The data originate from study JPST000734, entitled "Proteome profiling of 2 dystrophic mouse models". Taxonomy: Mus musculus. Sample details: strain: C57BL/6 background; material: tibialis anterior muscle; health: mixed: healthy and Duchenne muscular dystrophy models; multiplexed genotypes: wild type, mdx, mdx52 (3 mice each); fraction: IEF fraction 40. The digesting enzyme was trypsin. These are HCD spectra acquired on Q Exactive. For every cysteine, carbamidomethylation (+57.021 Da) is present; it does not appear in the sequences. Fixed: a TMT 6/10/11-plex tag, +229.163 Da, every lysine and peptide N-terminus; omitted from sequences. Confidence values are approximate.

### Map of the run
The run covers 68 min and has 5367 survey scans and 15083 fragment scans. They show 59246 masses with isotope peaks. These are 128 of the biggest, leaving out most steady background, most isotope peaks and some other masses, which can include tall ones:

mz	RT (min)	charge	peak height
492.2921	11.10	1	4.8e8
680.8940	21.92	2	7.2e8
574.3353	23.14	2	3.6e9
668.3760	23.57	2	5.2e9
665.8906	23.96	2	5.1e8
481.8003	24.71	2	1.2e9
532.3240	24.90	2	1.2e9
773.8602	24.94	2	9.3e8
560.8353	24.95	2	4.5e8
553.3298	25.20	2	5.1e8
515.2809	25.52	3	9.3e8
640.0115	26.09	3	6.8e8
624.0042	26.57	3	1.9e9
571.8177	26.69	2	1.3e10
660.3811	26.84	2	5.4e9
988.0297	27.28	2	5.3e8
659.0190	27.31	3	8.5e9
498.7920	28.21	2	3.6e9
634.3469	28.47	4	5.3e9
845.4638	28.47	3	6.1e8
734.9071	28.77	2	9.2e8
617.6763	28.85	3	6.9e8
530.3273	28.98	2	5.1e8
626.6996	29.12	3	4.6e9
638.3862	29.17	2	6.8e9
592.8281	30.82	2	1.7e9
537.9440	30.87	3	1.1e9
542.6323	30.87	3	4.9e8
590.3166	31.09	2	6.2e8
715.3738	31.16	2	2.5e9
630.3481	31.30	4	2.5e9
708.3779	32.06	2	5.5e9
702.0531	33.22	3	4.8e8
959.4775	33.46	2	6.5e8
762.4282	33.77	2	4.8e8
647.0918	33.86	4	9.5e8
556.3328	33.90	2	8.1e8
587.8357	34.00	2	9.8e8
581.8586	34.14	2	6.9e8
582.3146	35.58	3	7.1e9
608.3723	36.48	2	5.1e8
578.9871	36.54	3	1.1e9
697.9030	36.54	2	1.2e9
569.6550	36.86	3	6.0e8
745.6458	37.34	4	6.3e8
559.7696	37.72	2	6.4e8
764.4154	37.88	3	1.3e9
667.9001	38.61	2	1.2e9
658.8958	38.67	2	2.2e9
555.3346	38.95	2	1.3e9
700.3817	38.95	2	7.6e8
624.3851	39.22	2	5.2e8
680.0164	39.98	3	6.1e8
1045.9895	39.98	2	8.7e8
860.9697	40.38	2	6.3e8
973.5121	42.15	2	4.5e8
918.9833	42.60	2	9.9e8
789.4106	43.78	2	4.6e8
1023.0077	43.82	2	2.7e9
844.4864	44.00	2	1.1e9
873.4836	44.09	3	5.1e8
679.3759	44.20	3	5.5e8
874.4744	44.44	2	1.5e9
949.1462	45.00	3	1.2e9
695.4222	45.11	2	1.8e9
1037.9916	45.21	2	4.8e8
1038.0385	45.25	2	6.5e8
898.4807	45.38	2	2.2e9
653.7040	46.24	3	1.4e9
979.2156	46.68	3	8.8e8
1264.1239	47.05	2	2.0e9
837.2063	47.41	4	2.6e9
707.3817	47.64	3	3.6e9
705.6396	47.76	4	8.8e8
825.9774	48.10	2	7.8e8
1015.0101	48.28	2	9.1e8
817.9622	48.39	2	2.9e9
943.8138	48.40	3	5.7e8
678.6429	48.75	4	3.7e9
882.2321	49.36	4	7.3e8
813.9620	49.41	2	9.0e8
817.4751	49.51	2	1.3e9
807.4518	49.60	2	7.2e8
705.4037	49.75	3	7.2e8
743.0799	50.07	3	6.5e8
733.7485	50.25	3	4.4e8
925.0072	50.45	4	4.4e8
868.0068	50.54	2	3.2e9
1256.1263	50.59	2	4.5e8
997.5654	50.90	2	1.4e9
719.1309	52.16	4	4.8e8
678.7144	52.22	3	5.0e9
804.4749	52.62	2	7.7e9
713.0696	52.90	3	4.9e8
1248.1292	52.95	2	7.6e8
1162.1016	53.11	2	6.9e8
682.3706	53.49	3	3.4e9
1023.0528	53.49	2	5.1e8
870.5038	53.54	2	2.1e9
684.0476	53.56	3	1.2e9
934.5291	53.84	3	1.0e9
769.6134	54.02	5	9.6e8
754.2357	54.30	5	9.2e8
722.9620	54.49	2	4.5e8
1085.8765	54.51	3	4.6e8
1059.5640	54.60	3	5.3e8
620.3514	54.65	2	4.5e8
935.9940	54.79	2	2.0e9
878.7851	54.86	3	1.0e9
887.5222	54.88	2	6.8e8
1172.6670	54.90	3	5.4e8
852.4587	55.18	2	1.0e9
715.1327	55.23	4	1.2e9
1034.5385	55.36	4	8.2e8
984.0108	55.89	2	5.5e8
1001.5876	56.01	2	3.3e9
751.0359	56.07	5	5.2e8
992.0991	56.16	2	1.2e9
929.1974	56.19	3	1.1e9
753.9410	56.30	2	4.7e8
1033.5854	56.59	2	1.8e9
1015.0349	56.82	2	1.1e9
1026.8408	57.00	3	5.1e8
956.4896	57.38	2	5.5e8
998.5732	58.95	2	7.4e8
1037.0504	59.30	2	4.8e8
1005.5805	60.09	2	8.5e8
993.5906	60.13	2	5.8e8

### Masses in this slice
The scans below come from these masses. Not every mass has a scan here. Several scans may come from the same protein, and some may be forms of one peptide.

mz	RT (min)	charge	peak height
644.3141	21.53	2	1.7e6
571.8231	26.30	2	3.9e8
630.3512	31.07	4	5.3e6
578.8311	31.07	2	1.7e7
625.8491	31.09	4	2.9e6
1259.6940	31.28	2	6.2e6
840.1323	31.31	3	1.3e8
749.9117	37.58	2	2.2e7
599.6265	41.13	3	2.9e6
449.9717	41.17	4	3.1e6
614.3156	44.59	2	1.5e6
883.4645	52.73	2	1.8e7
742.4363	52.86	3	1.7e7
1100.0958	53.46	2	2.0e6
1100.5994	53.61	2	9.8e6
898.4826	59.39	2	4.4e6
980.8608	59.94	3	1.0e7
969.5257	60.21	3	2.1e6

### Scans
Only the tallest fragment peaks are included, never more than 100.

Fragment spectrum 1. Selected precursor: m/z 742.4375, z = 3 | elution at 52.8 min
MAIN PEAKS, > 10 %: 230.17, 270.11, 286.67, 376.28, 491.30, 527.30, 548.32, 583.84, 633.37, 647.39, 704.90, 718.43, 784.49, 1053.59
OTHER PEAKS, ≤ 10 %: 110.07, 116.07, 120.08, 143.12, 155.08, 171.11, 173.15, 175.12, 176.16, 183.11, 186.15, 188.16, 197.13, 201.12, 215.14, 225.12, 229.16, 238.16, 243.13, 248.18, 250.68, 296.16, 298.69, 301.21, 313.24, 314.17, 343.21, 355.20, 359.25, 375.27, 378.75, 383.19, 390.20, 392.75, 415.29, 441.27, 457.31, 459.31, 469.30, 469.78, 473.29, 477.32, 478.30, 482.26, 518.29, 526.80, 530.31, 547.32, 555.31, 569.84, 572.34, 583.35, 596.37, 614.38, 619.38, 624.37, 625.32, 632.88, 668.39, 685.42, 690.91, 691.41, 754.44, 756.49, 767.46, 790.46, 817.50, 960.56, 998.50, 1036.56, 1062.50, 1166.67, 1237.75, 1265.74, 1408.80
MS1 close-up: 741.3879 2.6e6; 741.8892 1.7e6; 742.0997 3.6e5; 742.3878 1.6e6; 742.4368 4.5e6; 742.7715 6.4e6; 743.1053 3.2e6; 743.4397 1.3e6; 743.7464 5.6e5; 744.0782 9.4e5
Interpretation: ARDIVPGDIVE[Methyl]VAVGDK
Estimated probability: 0.90
Runners-up: nothing close
Marked peaks: y1 376.28; y2 491.30; y3 548.32; y4 647.39; y5 718.43; y6 817.50; y7 960.56; y8^2 530.31; b1 301.21; b2 457.31; b2^2 229.16; b3 572.34; b3^2 286.67; b4 685.42; b4^2 343.21; b5 784.49; b5^2 392.75; b6^2 441.27; b7^2 469.78; b8 1053.59; b8^2 527.30; b9 1166.67; b9^2 583.84; b10 1265.74; b10^2 633.37; b11 1408.80; b11^2 704.90; b12^2 754.44; y1-NH3 359.25; y2-H2O 473.29; b3-NH3 555.31; b4-NH3 668.39; b5-NH3 767.46; b8-NH3 1036.56; b8-H2O^2 518.29; b10-H2O^2 624.37; a5 756.49; a10 1237.75; int VA-CO 143.12; int PG 155.08; int VA 171.11; int VP 197.13; int VE[Methyl]-CO 215.14; int VE[Methyl]-H2O 225.12; int VE[Methyl] 243.13; int PGD 270.11; int E[Methyl]VA-H2O 296.16; int E[Methyl]VA 314.17; int PGDI 383.19; int PGDIV 482.26; int PGDIVE[Methyl] 625.32; cleaved tag 230.17

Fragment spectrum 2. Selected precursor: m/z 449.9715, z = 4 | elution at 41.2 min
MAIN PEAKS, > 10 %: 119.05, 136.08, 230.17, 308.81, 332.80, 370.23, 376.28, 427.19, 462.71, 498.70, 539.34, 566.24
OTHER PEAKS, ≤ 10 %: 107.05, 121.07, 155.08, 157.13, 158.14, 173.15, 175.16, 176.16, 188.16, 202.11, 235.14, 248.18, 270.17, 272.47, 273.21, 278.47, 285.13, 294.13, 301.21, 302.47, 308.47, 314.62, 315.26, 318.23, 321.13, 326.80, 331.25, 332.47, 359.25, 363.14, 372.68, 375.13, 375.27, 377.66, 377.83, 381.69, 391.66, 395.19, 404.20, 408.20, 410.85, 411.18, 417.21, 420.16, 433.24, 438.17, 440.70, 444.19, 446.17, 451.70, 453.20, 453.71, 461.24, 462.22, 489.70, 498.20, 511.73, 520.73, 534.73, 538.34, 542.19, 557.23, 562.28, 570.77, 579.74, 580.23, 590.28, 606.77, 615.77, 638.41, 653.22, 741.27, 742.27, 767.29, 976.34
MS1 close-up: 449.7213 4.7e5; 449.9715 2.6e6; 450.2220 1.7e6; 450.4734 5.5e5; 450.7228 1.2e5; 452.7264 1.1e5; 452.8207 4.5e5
Interpretation: ACEPGVDYVYK with a calcium ion in place of two protons (+37.947 Da); the site is not settled
Estimated probability: 0.90
Runners-up: nothing close
Marked peaks: y1 376.28; y2 539.34; y2^2 270.17; y3 638.41; b1 301.21; b2 461.24; b3 590.28; y1-NH3 359.25; a1 273.21; a2 433.24; a3 562.28; Y immonium 136.08; cleaved tag 230.17

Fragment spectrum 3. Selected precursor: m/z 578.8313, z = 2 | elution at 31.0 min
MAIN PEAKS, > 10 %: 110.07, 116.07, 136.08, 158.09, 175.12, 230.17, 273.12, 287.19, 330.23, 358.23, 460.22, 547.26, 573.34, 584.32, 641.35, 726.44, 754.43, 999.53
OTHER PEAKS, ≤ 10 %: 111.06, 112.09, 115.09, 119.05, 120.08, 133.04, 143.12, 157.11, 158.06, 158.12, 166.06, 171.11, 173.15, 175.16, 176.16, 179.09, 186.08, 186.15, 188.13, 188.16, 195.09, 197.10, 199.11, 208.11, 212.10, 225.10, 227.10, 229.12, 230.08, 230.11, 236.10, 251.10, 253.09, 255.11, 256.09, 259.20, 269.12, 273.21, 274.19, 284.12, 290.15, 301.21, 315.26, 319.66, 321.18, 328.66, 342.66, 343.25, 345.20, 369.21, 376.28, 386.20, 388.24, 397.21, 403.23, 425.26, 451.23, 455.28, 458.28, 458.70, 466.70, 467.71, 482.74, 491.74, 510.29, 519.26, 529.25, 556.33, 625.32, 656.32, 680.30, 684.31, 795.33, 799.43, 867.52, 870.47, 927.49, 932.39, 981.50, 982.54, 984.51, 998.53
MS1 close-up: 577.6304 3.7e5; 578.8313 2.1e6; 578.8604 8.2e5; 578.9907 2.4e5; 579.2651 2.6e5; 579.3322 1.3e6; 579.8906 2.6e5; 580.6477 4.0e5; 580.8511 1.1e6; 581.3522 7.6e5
Interpretation: no reliable match

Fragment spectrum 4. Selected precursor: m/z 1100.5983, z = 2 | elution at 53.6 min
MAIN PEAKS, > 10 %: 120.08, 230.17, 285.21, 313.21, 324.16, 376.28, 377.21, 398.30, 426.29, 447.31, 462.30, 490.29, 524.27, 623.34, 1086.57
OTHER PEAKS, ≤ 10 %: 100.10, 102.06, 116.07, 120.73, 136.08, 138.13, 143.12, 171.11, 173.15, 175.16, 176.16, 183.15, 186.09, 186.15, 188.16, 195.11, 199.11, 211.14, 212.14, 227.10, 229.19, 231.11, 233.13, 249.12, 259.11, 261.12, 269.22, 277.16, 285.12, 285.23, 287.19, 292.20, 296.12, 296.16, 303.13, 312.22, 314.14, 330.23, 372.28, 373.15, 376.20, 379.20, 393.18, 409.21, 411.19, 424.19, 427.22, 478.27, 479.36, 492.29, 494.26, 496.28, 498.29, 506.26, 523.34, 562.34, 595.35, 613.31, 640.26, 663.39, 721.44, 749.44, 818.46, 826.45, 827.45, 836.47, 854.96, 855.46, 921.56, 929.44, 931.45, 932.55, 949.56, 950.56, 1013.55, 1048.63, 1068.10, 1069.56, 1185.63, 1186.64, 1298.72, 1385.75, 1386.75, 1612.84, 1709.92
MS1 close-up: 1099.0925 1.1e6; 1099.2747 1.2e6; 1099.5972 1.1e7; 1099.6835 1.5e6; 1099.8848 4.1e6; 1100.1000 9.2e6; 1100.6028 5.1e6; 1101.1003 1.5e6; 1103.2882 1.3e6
Interpretation: M[Oxidation]LPPESLVPYYTDAK with an M+2 precursor
Estimated probability: 0.99
Runners-up: nothing close
Marked peaks: y1 376.28; y2 447.31; y3 562.34; y4 663.39; y5 826.45; y7 1086.57; y8 1185.63; y9 1298.72; y10 1385.75; y13^2 854.96; b1 377.21; b2 490.29; b7 1013.55; b2-CH4SO 426.29; b3-CH4SO 523.34; b5-CH4SO 749.44; b6-CH4SO 836.47; b7-CH4SO 949.56; b8-CH4SO 1048.63; a2 462.30; int PES-H2O 296.12; int PES 314.14; int PPE 324.16; int PPES 411.19; int PYY 424.19; int PESL 427.22; int PPESL 524.27; int PPESLV 623.34; int PYYTD 640.26; E immonium 102.06; Y immonium 136.08; cleaved tag 230.17; y5+i 827.45; y13^2+i 855.46; b7-CH4SO+i 950.56; y8+i 1186.64; y10+i 1386.75

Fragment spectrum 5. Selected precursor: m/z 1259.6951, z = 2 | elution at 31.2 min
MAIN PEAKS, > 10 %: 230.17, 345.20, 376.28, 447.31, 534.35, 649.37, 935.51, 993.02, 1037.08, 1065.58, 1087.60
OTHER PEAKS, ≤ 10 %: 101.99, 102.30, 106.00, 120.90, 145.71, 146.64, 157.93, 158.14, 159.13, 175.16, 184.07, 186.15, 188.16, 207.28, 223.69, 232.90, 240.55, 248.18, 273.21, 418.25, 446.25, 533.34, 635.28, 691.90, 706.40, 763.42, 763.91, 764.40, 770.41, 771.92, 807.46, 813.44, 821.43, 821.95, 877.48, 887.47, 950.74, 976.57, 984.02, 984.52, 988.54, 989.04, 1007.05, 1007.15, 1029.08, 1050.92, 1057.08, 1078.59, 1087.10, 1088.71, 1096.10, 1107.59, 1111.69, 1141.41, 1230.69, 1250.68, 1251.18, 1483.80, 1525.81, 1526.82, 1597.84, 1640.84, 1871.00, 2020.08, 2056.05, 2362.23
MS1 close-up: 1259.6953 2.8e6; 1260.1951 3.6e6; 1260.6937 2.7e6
Interpretation: DTPPKREEMVLDDSAK
Estimated probability: 0.99
Runners-up: nothing close
Marked peaks: y1 376.28; y2 447.31; y3 534.35; y4 649.37; y5 764.40; y6 877.48; y8 1107.59; y13^2 988.54; y14^2 1037.08; y15^2 1087.60; b1 345.20; b2 446.25; b8^2 706.40; b9^2 771.92; b12^2 935.51; b13^2 993.02; y15-H2O^2 1078.59; b9-NH3 1525.81; b9-NH3^2 763.42; b13-H2O^2 984.02; b13-NH3^2 984.52; a2 418.25; p-H2O^2 1250.68; p-NH3^2 1251.18; cleaved tag 230.17; y13^2+i 989.04; b9-NH3+i 1526.82

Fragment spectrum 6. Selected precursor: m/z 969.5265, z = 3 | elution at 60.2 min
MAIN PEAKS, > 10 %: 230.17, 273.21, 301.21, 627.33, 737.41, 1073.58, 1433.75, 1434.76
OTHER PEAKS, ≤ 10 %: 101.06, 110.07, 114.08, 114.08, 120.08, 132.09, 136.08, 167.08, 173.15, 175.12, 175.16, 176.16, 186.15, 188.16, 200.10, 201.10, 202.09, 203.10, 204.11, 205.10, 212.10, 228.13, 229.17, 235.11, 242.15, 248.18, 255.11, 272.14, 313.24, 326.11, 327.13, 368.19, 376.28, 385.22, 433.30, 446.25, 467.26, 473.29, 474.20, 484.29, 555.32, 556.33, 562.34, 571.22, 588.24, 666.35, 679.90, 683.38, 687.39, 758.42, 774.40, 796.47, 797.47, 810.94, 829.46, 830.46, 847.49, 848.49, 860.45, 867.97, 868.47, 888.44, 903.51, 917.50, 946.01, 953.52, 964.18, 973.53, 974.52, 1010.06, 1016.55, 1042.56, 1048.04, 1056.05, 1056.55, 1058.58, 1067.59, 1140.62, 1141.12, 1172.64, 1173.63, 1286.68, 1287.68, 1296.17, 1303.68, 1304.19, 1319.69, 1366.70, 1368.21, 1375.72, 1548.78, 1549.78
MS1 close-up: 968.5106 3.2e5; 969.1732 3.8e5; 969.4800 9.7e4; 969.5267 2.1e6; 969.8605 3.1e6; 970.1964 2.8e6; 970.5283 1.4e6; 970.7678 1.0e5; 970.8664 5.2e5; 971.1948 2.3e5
Interpretation: APNDFNLKDFNVGGYIQAVLD[Dehydrated]R
Estimated probability: 0.90
Runners-up: nothing close
Marked peaks: y1 175.12; y2 272.14; y3 385.22; y4 484.29; y5 555.32; y6 683.38; y7 796.47; y9 1016.55; y10 1073.58; y11 1172.64; y12 1286.68; y13 1433.75; y14 1548.78; y15^2 953.52; y16^2 1010.06; y18^2 1140.62; y21^2 1303.68; b1 301.21; b4 627.33; b5 774.40; b6 888.44; b8^2 679.90; b9^2 737.41; b10^2 810.94; b11^2 867.97; b12^2 917.50; b13^2 946.01; b14^2 974.52; b15^2 1056.05; y2-NH3 255.11; y3-NH3 368.19; y4-NH3 467.26; y6-NH3 666.35; y10-NH3 1056.55; y17-NH3^2 1058.58; a1 273.21; a6 860.45; int QA 200.10; int PN 212.10; int NL 228.13; int IQ 242.15; int PND 327.13; int KD 473.29; int PNDF 474.20; int PNDFN 588.24; F immonium 120.08; Y immonium 136.08; cleaved tag 230.17; b11^2+i 868.47; y18^2+i 1141.12; y11+i 1173.63; y12+i 1287.68; y13+i 1434.76; y14+i 1549.78

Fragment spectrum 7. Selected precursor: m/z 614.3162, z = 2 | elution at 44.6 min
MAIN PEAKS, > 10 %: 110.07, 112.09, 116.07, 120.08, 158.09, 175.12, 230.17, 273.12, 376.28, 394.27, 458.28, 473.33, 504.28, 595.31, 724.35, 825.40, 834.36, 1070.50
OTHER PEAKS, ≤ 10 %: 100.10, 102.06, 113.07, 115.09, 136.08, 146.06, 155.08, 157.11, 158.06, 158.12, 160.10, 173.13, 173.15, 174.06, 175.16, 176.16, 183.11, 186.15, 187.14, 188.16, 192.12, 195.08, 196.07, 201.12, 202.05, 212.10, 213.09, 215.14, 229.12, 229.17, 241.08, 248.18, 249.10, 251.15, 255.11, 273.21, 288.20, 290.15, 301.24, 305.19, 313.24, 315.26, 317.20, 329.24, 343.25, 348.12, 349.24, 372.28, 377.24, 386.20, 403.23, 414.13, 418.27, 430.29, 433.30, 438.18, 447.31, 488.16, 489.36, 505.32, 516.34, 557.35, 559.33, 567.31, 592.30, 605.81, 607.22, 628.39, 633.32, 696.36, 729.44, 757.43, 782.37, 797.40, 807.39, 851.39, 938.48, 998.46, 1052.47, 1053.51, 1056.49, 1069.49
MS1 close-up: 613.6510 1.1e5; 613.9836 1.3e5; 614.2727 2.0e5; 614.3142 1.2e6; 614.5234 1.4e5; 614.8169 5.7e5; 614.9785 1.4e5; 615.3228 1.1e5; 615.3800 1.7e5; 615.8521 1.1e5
Interpretation: FW[Dioxidation]ETLDR
Estimated probability: 0.90
Runners-up: nothing close
Marked peaks: y1 175.12; y2 290.15; y3 403.23; y4 504.28; y5 633.32; y6 851.39; b1 377.24; b2 595.31; b3 724.35; b4 825.40; b5 938.48; b6 1053.51; y1-H2O 157.11; y1-NH3 158.09; y2-NH3 273.12; y3-NH3 386.20; y6-NH3 834.36; b4-H2O 807.39; a1 349.24; a2 567.31; a3 696.36; a4 797.40; p-NH3^2 605.81; E immonium 102.06; R-NH3 immonium 112.09; F immonium 120.08; cleaved tag 230.17

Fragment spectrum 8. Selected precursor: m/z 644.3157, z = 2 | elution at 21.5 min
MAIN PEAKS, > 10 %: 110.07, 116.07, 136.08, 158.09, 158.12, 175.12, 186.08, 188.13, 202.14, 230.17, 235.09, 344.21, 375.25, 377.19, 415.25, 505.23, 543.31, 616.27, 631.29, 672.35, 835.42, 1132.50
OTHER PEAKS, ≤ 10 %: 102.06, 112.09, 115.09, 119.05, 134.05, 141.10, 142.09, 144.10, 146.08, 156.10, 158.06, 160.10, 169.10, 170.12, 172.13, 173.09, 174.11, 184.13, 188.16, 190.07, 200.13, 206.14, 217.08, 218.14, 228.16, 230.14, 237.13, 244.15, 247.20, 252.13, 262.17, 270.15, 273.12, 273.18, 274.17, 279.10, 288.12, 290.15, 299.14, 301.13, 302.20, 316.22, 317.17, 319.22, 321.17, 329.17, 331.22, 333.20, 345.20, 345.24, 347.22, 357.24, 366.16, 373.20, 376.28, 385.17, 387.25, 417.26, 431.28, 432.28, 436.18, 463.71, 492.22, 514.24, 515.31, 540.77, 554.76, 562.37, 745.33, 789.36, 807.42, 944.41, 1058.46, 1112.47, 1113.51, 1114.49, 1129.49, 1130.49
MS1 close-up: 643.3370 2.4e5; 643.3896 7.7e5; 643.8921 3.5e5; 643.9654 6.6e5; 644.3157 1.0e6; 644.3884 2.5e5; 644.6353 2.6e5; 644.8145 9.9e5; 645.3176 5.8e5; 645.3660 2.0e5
Interpretation: NAQEYYDR
Estimated probability: 0.99
Runners-up: nothing close
Marked peaks: y1 175.12; y2 290.15; y4 616.27; y7 944.41; b1 344.21; b2 415.25; b3 543.31; b4 672.35; b5 835.42; b7 1113.51; y1-NH3 158.09; y2-NH3 273.12; y3-NH3 436.18; a1 316.22; a2 387.25; a3 515.31; a5 807.42; E immonium 102.06; R-NH3 immonium 112.09; Y immonium 136.08; cleaved tag 230.17

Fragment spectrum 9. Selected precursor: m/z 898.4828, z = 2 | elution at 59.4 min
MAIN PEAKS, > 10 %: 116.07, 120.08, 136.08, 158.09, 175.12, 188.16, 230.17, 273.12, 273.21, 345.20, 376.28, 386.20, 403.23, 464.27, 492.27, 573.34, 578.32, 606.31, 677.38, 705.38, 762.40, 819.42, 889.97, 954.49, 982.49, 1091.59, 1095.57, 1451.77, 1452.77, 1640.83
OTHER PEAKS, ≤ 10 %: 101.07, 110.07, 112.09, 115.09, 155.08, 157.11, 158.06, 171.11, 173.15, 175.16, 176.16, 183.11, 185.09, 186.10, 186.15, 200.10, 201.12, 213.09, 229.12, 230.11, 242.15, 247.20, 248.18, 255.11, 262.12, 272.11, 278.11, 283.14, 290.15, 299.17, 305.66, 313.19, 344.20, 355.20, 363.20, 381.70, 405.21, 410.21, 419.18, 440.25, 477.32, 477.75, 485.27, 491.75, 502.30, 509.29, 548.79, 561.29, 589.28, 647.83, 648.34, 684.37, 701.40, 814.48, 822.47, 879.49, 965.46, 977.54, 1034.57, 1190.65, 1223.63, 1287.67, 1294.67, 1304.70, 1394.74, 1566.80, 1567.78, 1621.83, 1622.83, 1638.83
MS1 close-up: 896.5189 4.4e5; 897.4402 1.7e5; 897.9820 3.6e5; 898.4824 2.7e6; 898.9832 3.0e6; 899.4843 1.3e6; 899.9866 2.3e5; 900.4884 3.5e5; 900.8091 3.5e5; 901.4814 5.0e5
Interpretation: DFNVGGYIQAVLDR
Estimated probability: 0.99
Runners-up: nothing close
Marked peaks: y1 175.12; y2 290.15; y3 403.23; y4 502.30; y5 573.34; y6 701.40; y7 814.48; y8 977.54; y9 1034.57; y10 1091.59; y11 1190.65; y12 1304.70; y13 1451.77; b1 345.20; b2 492.27; b3 606.31; b4 705.38; b5 762.40; b6 819.42; b7 982.49; b8 1095.57; b9 1223.63; b10 1294.67; y1-H2O 157.11; y1-NH3 158.09; y2-NH3 273.12; y3-NH3 386.20; y4-NH3 485.27; y6-NH3 684.37; y12-NH3 1287.67; b3-NH3 589.28; b7-NH3 965.46; a2 464.27; a3 578.32; a4 677.38; a7 954.49; p-NH3^2 889.97; int AV 171.11; int QA 200.10; int LD-CO 201.12; int LD 229.12; int IQ 242.15; int FN 262.12; int GGY 278.11; int QAV 299.17; int IQA 313.19; int YIQ 405.21; Q immonium 101.07; R-NH3 immonium 112.09; F immonium 120.08; Y immonium 136.08; cleaved tag 230.17; y13+i 1452.77

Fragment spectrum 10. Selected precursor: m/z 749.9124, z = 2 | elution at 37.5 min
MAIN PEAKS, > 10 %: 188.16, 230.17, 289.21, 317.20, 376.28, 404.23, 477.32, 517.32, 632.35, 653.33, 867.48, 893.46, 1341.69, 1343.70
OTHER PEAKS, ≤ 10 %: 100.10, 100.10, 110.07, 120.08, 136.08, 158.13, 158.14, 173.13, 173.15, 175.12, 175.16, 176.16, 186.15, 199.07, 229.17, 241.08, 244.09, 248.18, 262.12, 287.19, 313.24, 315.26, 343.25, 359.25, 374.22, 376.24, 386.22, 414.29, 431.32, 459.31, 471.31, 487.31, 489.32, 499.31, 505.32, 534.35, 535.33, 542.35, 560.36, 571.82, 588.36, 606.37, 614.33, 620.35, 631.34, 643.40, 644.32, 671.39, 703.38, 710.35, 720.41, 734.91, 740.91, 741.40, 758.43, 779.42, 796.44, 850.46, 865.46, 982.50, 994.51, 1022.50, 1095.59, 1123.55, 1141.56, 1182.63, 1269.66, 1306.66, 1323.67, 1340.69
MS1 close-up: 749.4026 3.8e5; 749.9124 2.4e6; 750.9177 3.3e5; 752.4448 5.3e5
Interpretation: SSLDFNETK
Estimated probability: 0.99
Runners-up: nothing close
Marked peaks: y1 376.28; y2 477.32; y3 606.37; y4 720.41; y5 867.48; y6 982.50; y7 1095.59; y8 1182.63; b1 317.20; b2 404.23; b3 517.32; b4 632.35; b5 779.42; b6 893.46; b7 1022.50; b8 1123.55; y1-NH3 359.25; y2-H2O 459.31; y3-H2O 588.36; y4-NH3 703.38; b2-H2O 386.22; b3-H2O 499.31; b4-H2O 614.33; a1 289.21; a2 376.24; a3 489.32; a6 865.46; a7 994.51; p-H2O^2 740.91; p-NH3^2 741.40; int NE 244.09; int FN 262.12; F immonium 120.08; cleaved tag 230.17

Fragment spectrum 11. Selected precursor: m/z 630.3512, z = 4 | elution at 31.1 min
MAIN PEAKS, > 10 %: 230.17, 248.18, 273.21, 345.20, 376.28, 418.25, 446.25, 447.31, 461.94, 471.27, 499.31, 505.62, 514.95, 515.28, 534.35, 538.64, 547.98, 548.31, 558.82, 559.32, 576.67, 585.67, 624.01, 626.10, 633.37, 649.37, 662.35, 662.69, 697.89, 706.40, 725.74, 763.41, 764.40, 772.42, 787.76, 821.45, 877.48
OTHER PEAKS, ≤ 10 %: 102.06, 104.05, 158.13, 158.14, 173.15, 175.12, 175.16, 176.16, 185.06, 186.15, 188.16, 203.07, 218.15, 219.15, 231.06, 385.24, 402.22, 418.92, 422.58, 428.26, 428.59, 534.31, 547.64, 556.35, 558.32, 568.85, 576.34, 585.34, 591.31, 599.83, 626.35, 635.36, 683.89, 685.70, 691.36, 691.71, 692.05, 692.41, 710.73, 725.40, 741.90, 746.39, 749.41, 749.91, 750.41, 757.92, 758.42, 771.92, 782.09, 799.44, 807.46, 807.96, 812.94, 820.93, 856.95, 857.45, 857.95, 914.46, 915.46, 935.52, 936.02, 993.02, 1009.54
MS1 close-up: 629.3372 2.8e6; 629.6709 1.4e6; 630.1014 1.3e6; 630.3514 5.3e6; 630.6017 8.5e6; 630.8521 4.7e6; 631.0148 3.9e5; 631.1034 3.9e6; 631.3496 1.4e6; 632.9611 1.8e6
Same neutral mass as scan 5, at another charge and at about the same time. Shared peaks include that scan's b12^2, b13^2, y1, y2, y3, y4, y5 and y6.
Interpretation: DTPPKREEMVLDDSAK
Estimated probability: 0.99
Runners-up: nothing close
Marked peaks: y1 376.28; y2 447.31; y3 534.35; y4 649.37; y5 764.40; y6 877.48; y15^3 725.40; b1 345.20; b2 446.25; b5^2 499.31; b6^3 385.24; b7^3 428.26; b8^2 706.40; b8^3 471.27; b9^2 771.92; b9^3 514.95; b10^3 547.98; b11^3 585.67; b12^2 935.52; b12^3 624.01; b13^2 993.02; b13^3 662.35; b14^3 691.36; y5-H2O 746.39; b6-NH3^2 568.85; b7-NH3^2 633.37; b8-NH3^2 697.89; b9-NH3^2 763.41; b10-NH3^2 812.94; a2 418.25; p-NH3^4 626.10; int DS-H2O 185.06; int DS 203.07; int DD 231.06; E immonium 102.06; M immonium 104.05; cleaved tag 230.17; b7^3+i 428.59; b9^3+i 515.28; b10^3+i 548.31; p-NH3^4+i 626.35; b13^3+i 662.69; y15^3+i 725.74; b9^2+i 772.42; b12^2+i 936.02

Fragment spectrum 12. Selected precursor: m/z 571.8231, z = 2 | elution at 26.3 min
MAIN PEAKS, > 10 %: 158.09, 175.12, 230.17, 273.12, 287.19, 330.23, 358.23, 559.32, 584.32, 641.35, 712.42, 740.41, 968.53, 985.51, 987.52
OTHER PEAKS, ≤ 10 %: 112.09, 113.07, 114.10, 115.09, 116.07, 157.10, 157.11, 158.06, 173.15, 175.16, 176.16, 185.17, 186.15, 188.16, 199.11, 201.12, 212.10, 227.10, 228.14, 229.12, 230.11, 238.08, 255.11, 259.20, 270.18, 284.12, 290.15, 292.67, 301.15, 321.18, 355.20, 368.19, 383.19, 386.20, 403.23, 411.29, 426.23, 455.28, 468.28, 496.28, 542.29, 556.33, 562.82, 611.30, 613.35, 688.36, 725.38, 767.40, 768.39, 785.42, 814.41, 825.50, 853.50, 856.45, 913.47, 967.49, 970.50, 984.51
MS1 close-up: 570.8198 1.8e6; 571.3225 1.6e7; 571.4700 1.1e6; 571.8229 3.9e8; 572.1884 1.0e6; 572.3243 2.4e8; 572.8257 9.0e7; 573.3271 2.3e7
Interpretation: GAPEGVIDR
Estimated probability: 0.99
Runners-up: nothing close
Marked peaks: y1 175.12; y2 290.15; y3 403.23; y5 559.32; y6 688.36; y7 785.42; y8 856.45; b1 287.19; b2 358.23; b3 455.28; b4 584.32; b5 641.35; b6 740.41; b7 853.50; b8 968.53; y1-H2O 157.11; y1-NH3 158.09; y2-NH3 273.12; y3-NH3 386.20; y5-NH3 542.29; y7-H2O 767.40; y7-NH3 768.39; a1 259.20; a2 330.23; a4 556.33; a5 613.35; a6 712.42; a7 825.50; p-H2O^2 562.82; int GV 157.10; int PE-CO 199.11; int ID-CO 201.12; int PE 227.10; int ID 229.12; int GVI 270.18; int PEG 284.12; int PEGV 383.19; int PEGVI 496.28; int PEGVID 611.30; R-NH3 immonium 112.09; cleaved tag 230.17

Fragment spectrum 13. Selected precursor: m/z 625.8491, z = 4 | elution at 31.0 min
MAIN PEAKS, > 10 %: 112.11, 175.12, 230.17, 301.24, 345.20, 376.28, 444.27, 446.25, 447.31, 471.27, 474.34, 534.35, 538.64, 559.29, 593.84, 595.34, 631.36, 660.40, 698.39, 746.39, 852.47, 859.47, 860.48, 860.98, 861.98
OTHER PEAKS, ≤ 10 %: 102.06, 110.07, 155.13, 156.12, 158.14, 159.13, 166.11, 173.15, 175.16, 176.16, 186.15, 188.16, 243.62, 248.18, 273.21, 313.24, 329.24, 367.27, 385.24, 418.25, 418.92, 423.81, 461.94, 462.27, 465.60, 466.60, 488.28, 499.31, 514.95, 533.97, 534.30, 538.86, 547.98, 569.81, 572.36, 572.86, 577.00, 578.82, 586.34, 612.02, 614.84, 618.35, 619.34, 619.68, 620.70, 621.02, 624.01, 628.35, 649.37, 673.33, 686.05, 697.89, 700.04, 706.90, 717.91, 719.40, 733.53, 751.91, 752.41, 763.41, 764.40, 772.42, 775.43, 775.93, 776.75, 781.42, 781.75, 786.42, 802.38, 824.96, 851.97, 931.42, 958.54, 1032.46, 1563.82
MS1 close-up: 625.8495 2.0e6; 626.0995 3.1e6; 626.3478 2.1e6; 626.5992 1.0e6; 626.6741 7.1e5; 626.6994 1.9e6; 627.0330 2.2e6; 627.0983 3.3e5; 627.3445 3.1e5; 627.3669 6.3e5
Compared with scan 5, the neutral mass is about 18.01 Da lighter. The peaks in common include scan 5's b1, b2, y1, y2, y3 and y4. Moved by the same mass: that scan's y5 to 746.39, y6 to 859.47.
Interpretation: DTPPKREEMVLD[Dehydrated]DSAK
Estimated probability: 0.55
Runners-up: DTPPKREEMVLDD[Dehydrated]SAK, probability 0.35
Marked peaks under the best match: y1 376.28; y2 447.31; y3 534.35; y4 649.37; y5 746.39; y6 859.47; y7 958.54; y15^3 719.40; b1 345.20; b2 446.25; b5^2 499.31; b6^3 385.24; b8^3 471.27; b9^3 514.95; b10^3 547.98; y4-H2O 631.36; b8-NH3^2 697.89; b9-NH3^2 763.41; a2 418.25; E immonium 102.06; cleaved tag 230.17; b8-NH3^2+i 698.39

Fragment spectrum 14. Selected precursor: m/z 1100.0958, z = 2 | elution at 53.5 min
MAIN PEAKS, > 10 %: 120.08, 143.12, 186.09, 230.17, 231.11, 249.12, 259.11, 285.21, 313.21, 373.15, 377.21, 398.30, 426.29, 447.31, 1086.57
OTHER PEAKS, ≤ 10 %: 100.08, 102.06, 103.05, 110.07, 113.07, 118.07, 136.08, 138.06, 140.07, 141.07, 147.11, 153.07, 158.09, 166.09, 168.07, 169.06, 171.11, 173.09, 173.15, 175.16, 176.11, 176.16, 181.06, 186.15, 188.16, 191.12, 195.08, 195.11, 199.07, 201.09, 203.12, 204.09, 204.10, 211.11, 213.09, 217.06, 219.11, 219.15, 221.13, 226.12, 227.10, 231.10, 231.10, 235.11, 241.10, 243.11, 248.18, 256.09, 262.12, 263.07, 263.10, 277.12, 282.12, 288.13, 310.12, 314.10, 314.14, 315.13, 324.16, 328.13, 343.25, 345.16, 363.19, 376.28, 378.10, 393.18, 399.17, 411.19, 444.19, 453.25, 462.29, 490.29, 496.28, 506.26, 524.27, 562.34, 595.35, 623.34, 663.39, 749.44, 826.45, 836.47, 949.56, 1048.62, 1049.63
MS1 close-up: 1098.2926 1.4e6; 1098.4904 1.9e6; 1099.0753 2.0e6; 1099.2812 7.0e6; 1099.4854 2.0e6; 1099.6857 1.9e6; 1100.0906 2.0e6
Interpretation: M[Oxidation]LPPESLVPYYTDAK with an M+1 precursor
Estimated probability: 0.70
Runners-up: nothing close
Marked peaks: y1 376.28; y2 447.31; y3 562.34; y4 663.39; y5 826.45; y7 1086.57; b1 377.21; b2 490.29; b2-CH4SO 426.29; b5-CH4SO 749.44; b6-CH4SO 836.47; b7-CH4SO 949.56; b8-CH4SO 1048.62; a2 462.29; E immonium 102.06; Y immonium 136.08; cleaved tag 230.17; b8-CH4SO+i 1049.63

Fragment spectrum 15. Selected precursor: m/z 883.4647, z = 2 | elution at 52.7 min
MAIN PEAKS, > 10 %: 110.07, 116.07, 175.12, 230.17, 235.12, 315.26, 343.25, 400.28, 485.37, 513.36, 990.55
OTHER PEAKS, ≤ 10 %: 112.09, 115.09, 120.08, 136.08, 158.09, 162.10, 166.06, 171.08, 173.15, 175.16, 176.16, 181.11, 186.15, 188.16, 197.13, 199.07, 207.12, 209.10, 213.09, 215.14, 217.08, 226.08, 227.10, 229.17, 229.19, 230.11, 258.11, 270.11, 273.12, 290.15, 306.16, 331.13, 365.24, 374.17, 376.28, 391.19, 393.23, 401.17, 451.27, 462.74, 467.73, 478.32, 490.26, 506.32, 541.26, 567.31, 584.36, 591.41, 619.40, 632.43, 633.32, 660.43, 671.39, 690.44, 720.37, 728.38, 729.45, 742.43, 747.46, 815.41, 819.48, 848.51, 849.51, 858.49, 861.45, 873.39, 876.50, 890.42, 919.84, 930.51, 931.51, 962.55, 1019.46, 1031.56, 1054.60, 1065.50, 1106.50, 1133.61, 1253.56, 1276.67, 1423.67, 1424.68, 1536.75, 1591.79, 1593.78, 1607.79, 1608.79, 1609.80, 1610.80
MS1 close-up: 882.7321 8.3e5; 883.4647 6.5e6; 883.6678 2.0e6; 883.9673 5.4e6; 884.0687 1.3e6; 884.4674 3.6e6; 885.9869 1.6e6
Interpretation: IGIFSENE[Methyl]E[Methyl]VTDR
Estimated probability: 0.90
Runners-up: nothing close
Marked peaks: y1 175.12; y2 290.15; y3 391.19; y4 490.26; y5 633.32; y7 890.42; y8 1019.46; y9 1106.50; y10 1253.56; y12 1423.67; b1 343.25; b2 400.28; b3 513.36; b4 660.43; b5 747.46; b6 876.50; b7 990.55; b8 1133.61; b9 1276.67; y1-NH3 158.09; y2-NH3 273.12; y3-NH3 374.17; y7-NH3 873.39; b5-H2O 729.45; b6-H2O 858.49; a1 315.26; a3 485.37; a4 632.43; a6 848.51; a7 962.55; int SEN 331.13; int NE[Methyl]E[Methyl] 401.17; R-NH3 immonium 112.09; F immonium 120.08; cleaved tag 230.17; a6+i 849.51; y12+i 1424.68

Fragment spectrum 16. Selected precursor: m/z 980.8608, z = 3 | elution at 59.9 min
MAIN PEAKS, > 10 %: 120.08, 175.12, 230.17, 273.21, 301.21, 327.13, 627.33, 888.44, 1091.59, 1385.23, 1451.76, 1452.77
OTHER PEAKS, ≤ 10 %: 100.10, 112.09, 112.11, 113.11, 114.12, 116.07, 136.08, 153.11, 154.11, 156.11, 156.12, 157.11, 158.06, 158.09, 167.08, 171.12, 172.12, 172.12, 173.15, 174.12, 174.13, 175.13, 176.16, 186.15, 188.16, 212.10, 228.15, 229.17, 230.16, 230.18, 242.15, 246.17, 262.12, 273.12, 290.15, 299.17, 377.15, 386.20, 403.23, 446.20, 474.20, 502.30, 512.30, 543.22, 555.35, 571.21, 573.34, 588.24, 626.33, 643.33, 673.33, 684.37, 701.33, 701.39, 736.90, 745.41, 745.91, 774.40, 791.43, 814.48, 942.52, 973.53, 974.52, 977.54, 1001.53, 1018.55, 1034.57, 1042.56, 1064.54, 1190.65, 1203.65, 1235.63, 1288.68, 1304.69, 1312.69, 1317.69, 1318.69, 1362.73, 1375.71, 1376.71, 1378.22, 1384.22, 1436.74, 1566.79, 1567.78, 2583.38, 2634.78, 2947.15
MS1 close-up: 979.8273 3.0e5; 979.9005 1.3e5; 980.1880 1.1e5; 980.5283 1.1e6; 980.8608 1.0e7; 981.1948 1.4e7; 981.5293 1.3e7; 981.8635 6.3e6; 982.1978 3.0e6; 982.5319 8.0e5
Interpretation: unidentified

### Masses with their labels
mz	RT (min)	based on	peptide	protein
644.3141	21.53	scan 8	NAQEYYDR	Pygm
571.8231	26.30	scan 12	GAPEGVIDR	Atp2a1 (or a close relative)
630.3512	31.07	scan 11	DTPPKREEMVLDDSAK	Atp2a1
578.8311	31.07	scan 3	unlabelled	-
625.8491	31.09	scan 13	DTPPKREEMVLD[Dehydrated]DSAK (site uncertain)	Atp2a1
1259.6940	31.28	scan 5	DTPPKREEMVLDDSAK	Atp2a1
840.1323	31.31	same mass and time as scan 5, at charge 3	DTPPKREEMVLDDSAK	Atp2a1
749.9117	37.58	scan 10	SSLDFNETK	Atp2a1
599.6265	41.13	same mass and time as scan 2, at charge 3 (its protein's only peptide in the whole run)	ACEPGVDYVYK with a calcium ion in place of two protons (+37.947 Da); the site is not settled	C3 (rests on one peptide)
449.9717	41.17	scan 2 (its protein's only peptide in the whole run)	ACEPGVDYVYK plus a calcium ion in place of two protons (+37.947 Da), site not determined	C3 (rests on one peptide)
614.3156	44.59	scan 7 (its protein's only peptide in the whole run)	FW[Dioxidation]ETLDR	Cdc73 (rests on one peptide)
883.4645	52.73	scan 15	IGIFSENE[Methyl]E[Methyl]VTDR	Atp2a1
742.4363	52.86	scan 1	ARDIVPGDIVE[Methyl]VAVGDK	Atp2a1 (or a close relative)
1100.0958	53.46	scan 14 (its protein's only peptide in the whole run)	M[Oxidation]LPPESLVPYYTDAK with an M+1 precursor (uncertain)	Mrpl15, if the peptide is right (rests on one peptide)
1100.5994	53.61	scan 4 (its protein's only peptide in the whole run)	M[Oxidation]LPPESLVPYYTDAK with an M+2 precursor	Mrpl15 (rests on one peptide)
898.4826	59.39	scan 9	DFNVGGYIQAVLDR	Pygm
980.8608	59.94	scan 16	unlabelled	-
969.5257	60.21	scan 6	APNDFNLKDFNVGGYIQAVLD[Dehydrated]R	Pygm

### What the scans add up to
- Scans 1, 5, 10, 11, 12, 13 and 15: 5 peptides of Sarcoplasmic/endoplasmic reticulum calcium ATPase 1 (Atp2a1, Q8R429). These scans cover residues 142-158, 423-431, 516-524, 568-583 and 639-651 of its 994 residues. 2 of the peptides could also come from a close relative.
- Scans 6, 8 and 9: 3 peptides of Glycogen phosphorylase, muscle form (Pygm, Q9WUB3). These scans cover residues 249-270 and 728-735 of its 842 residues.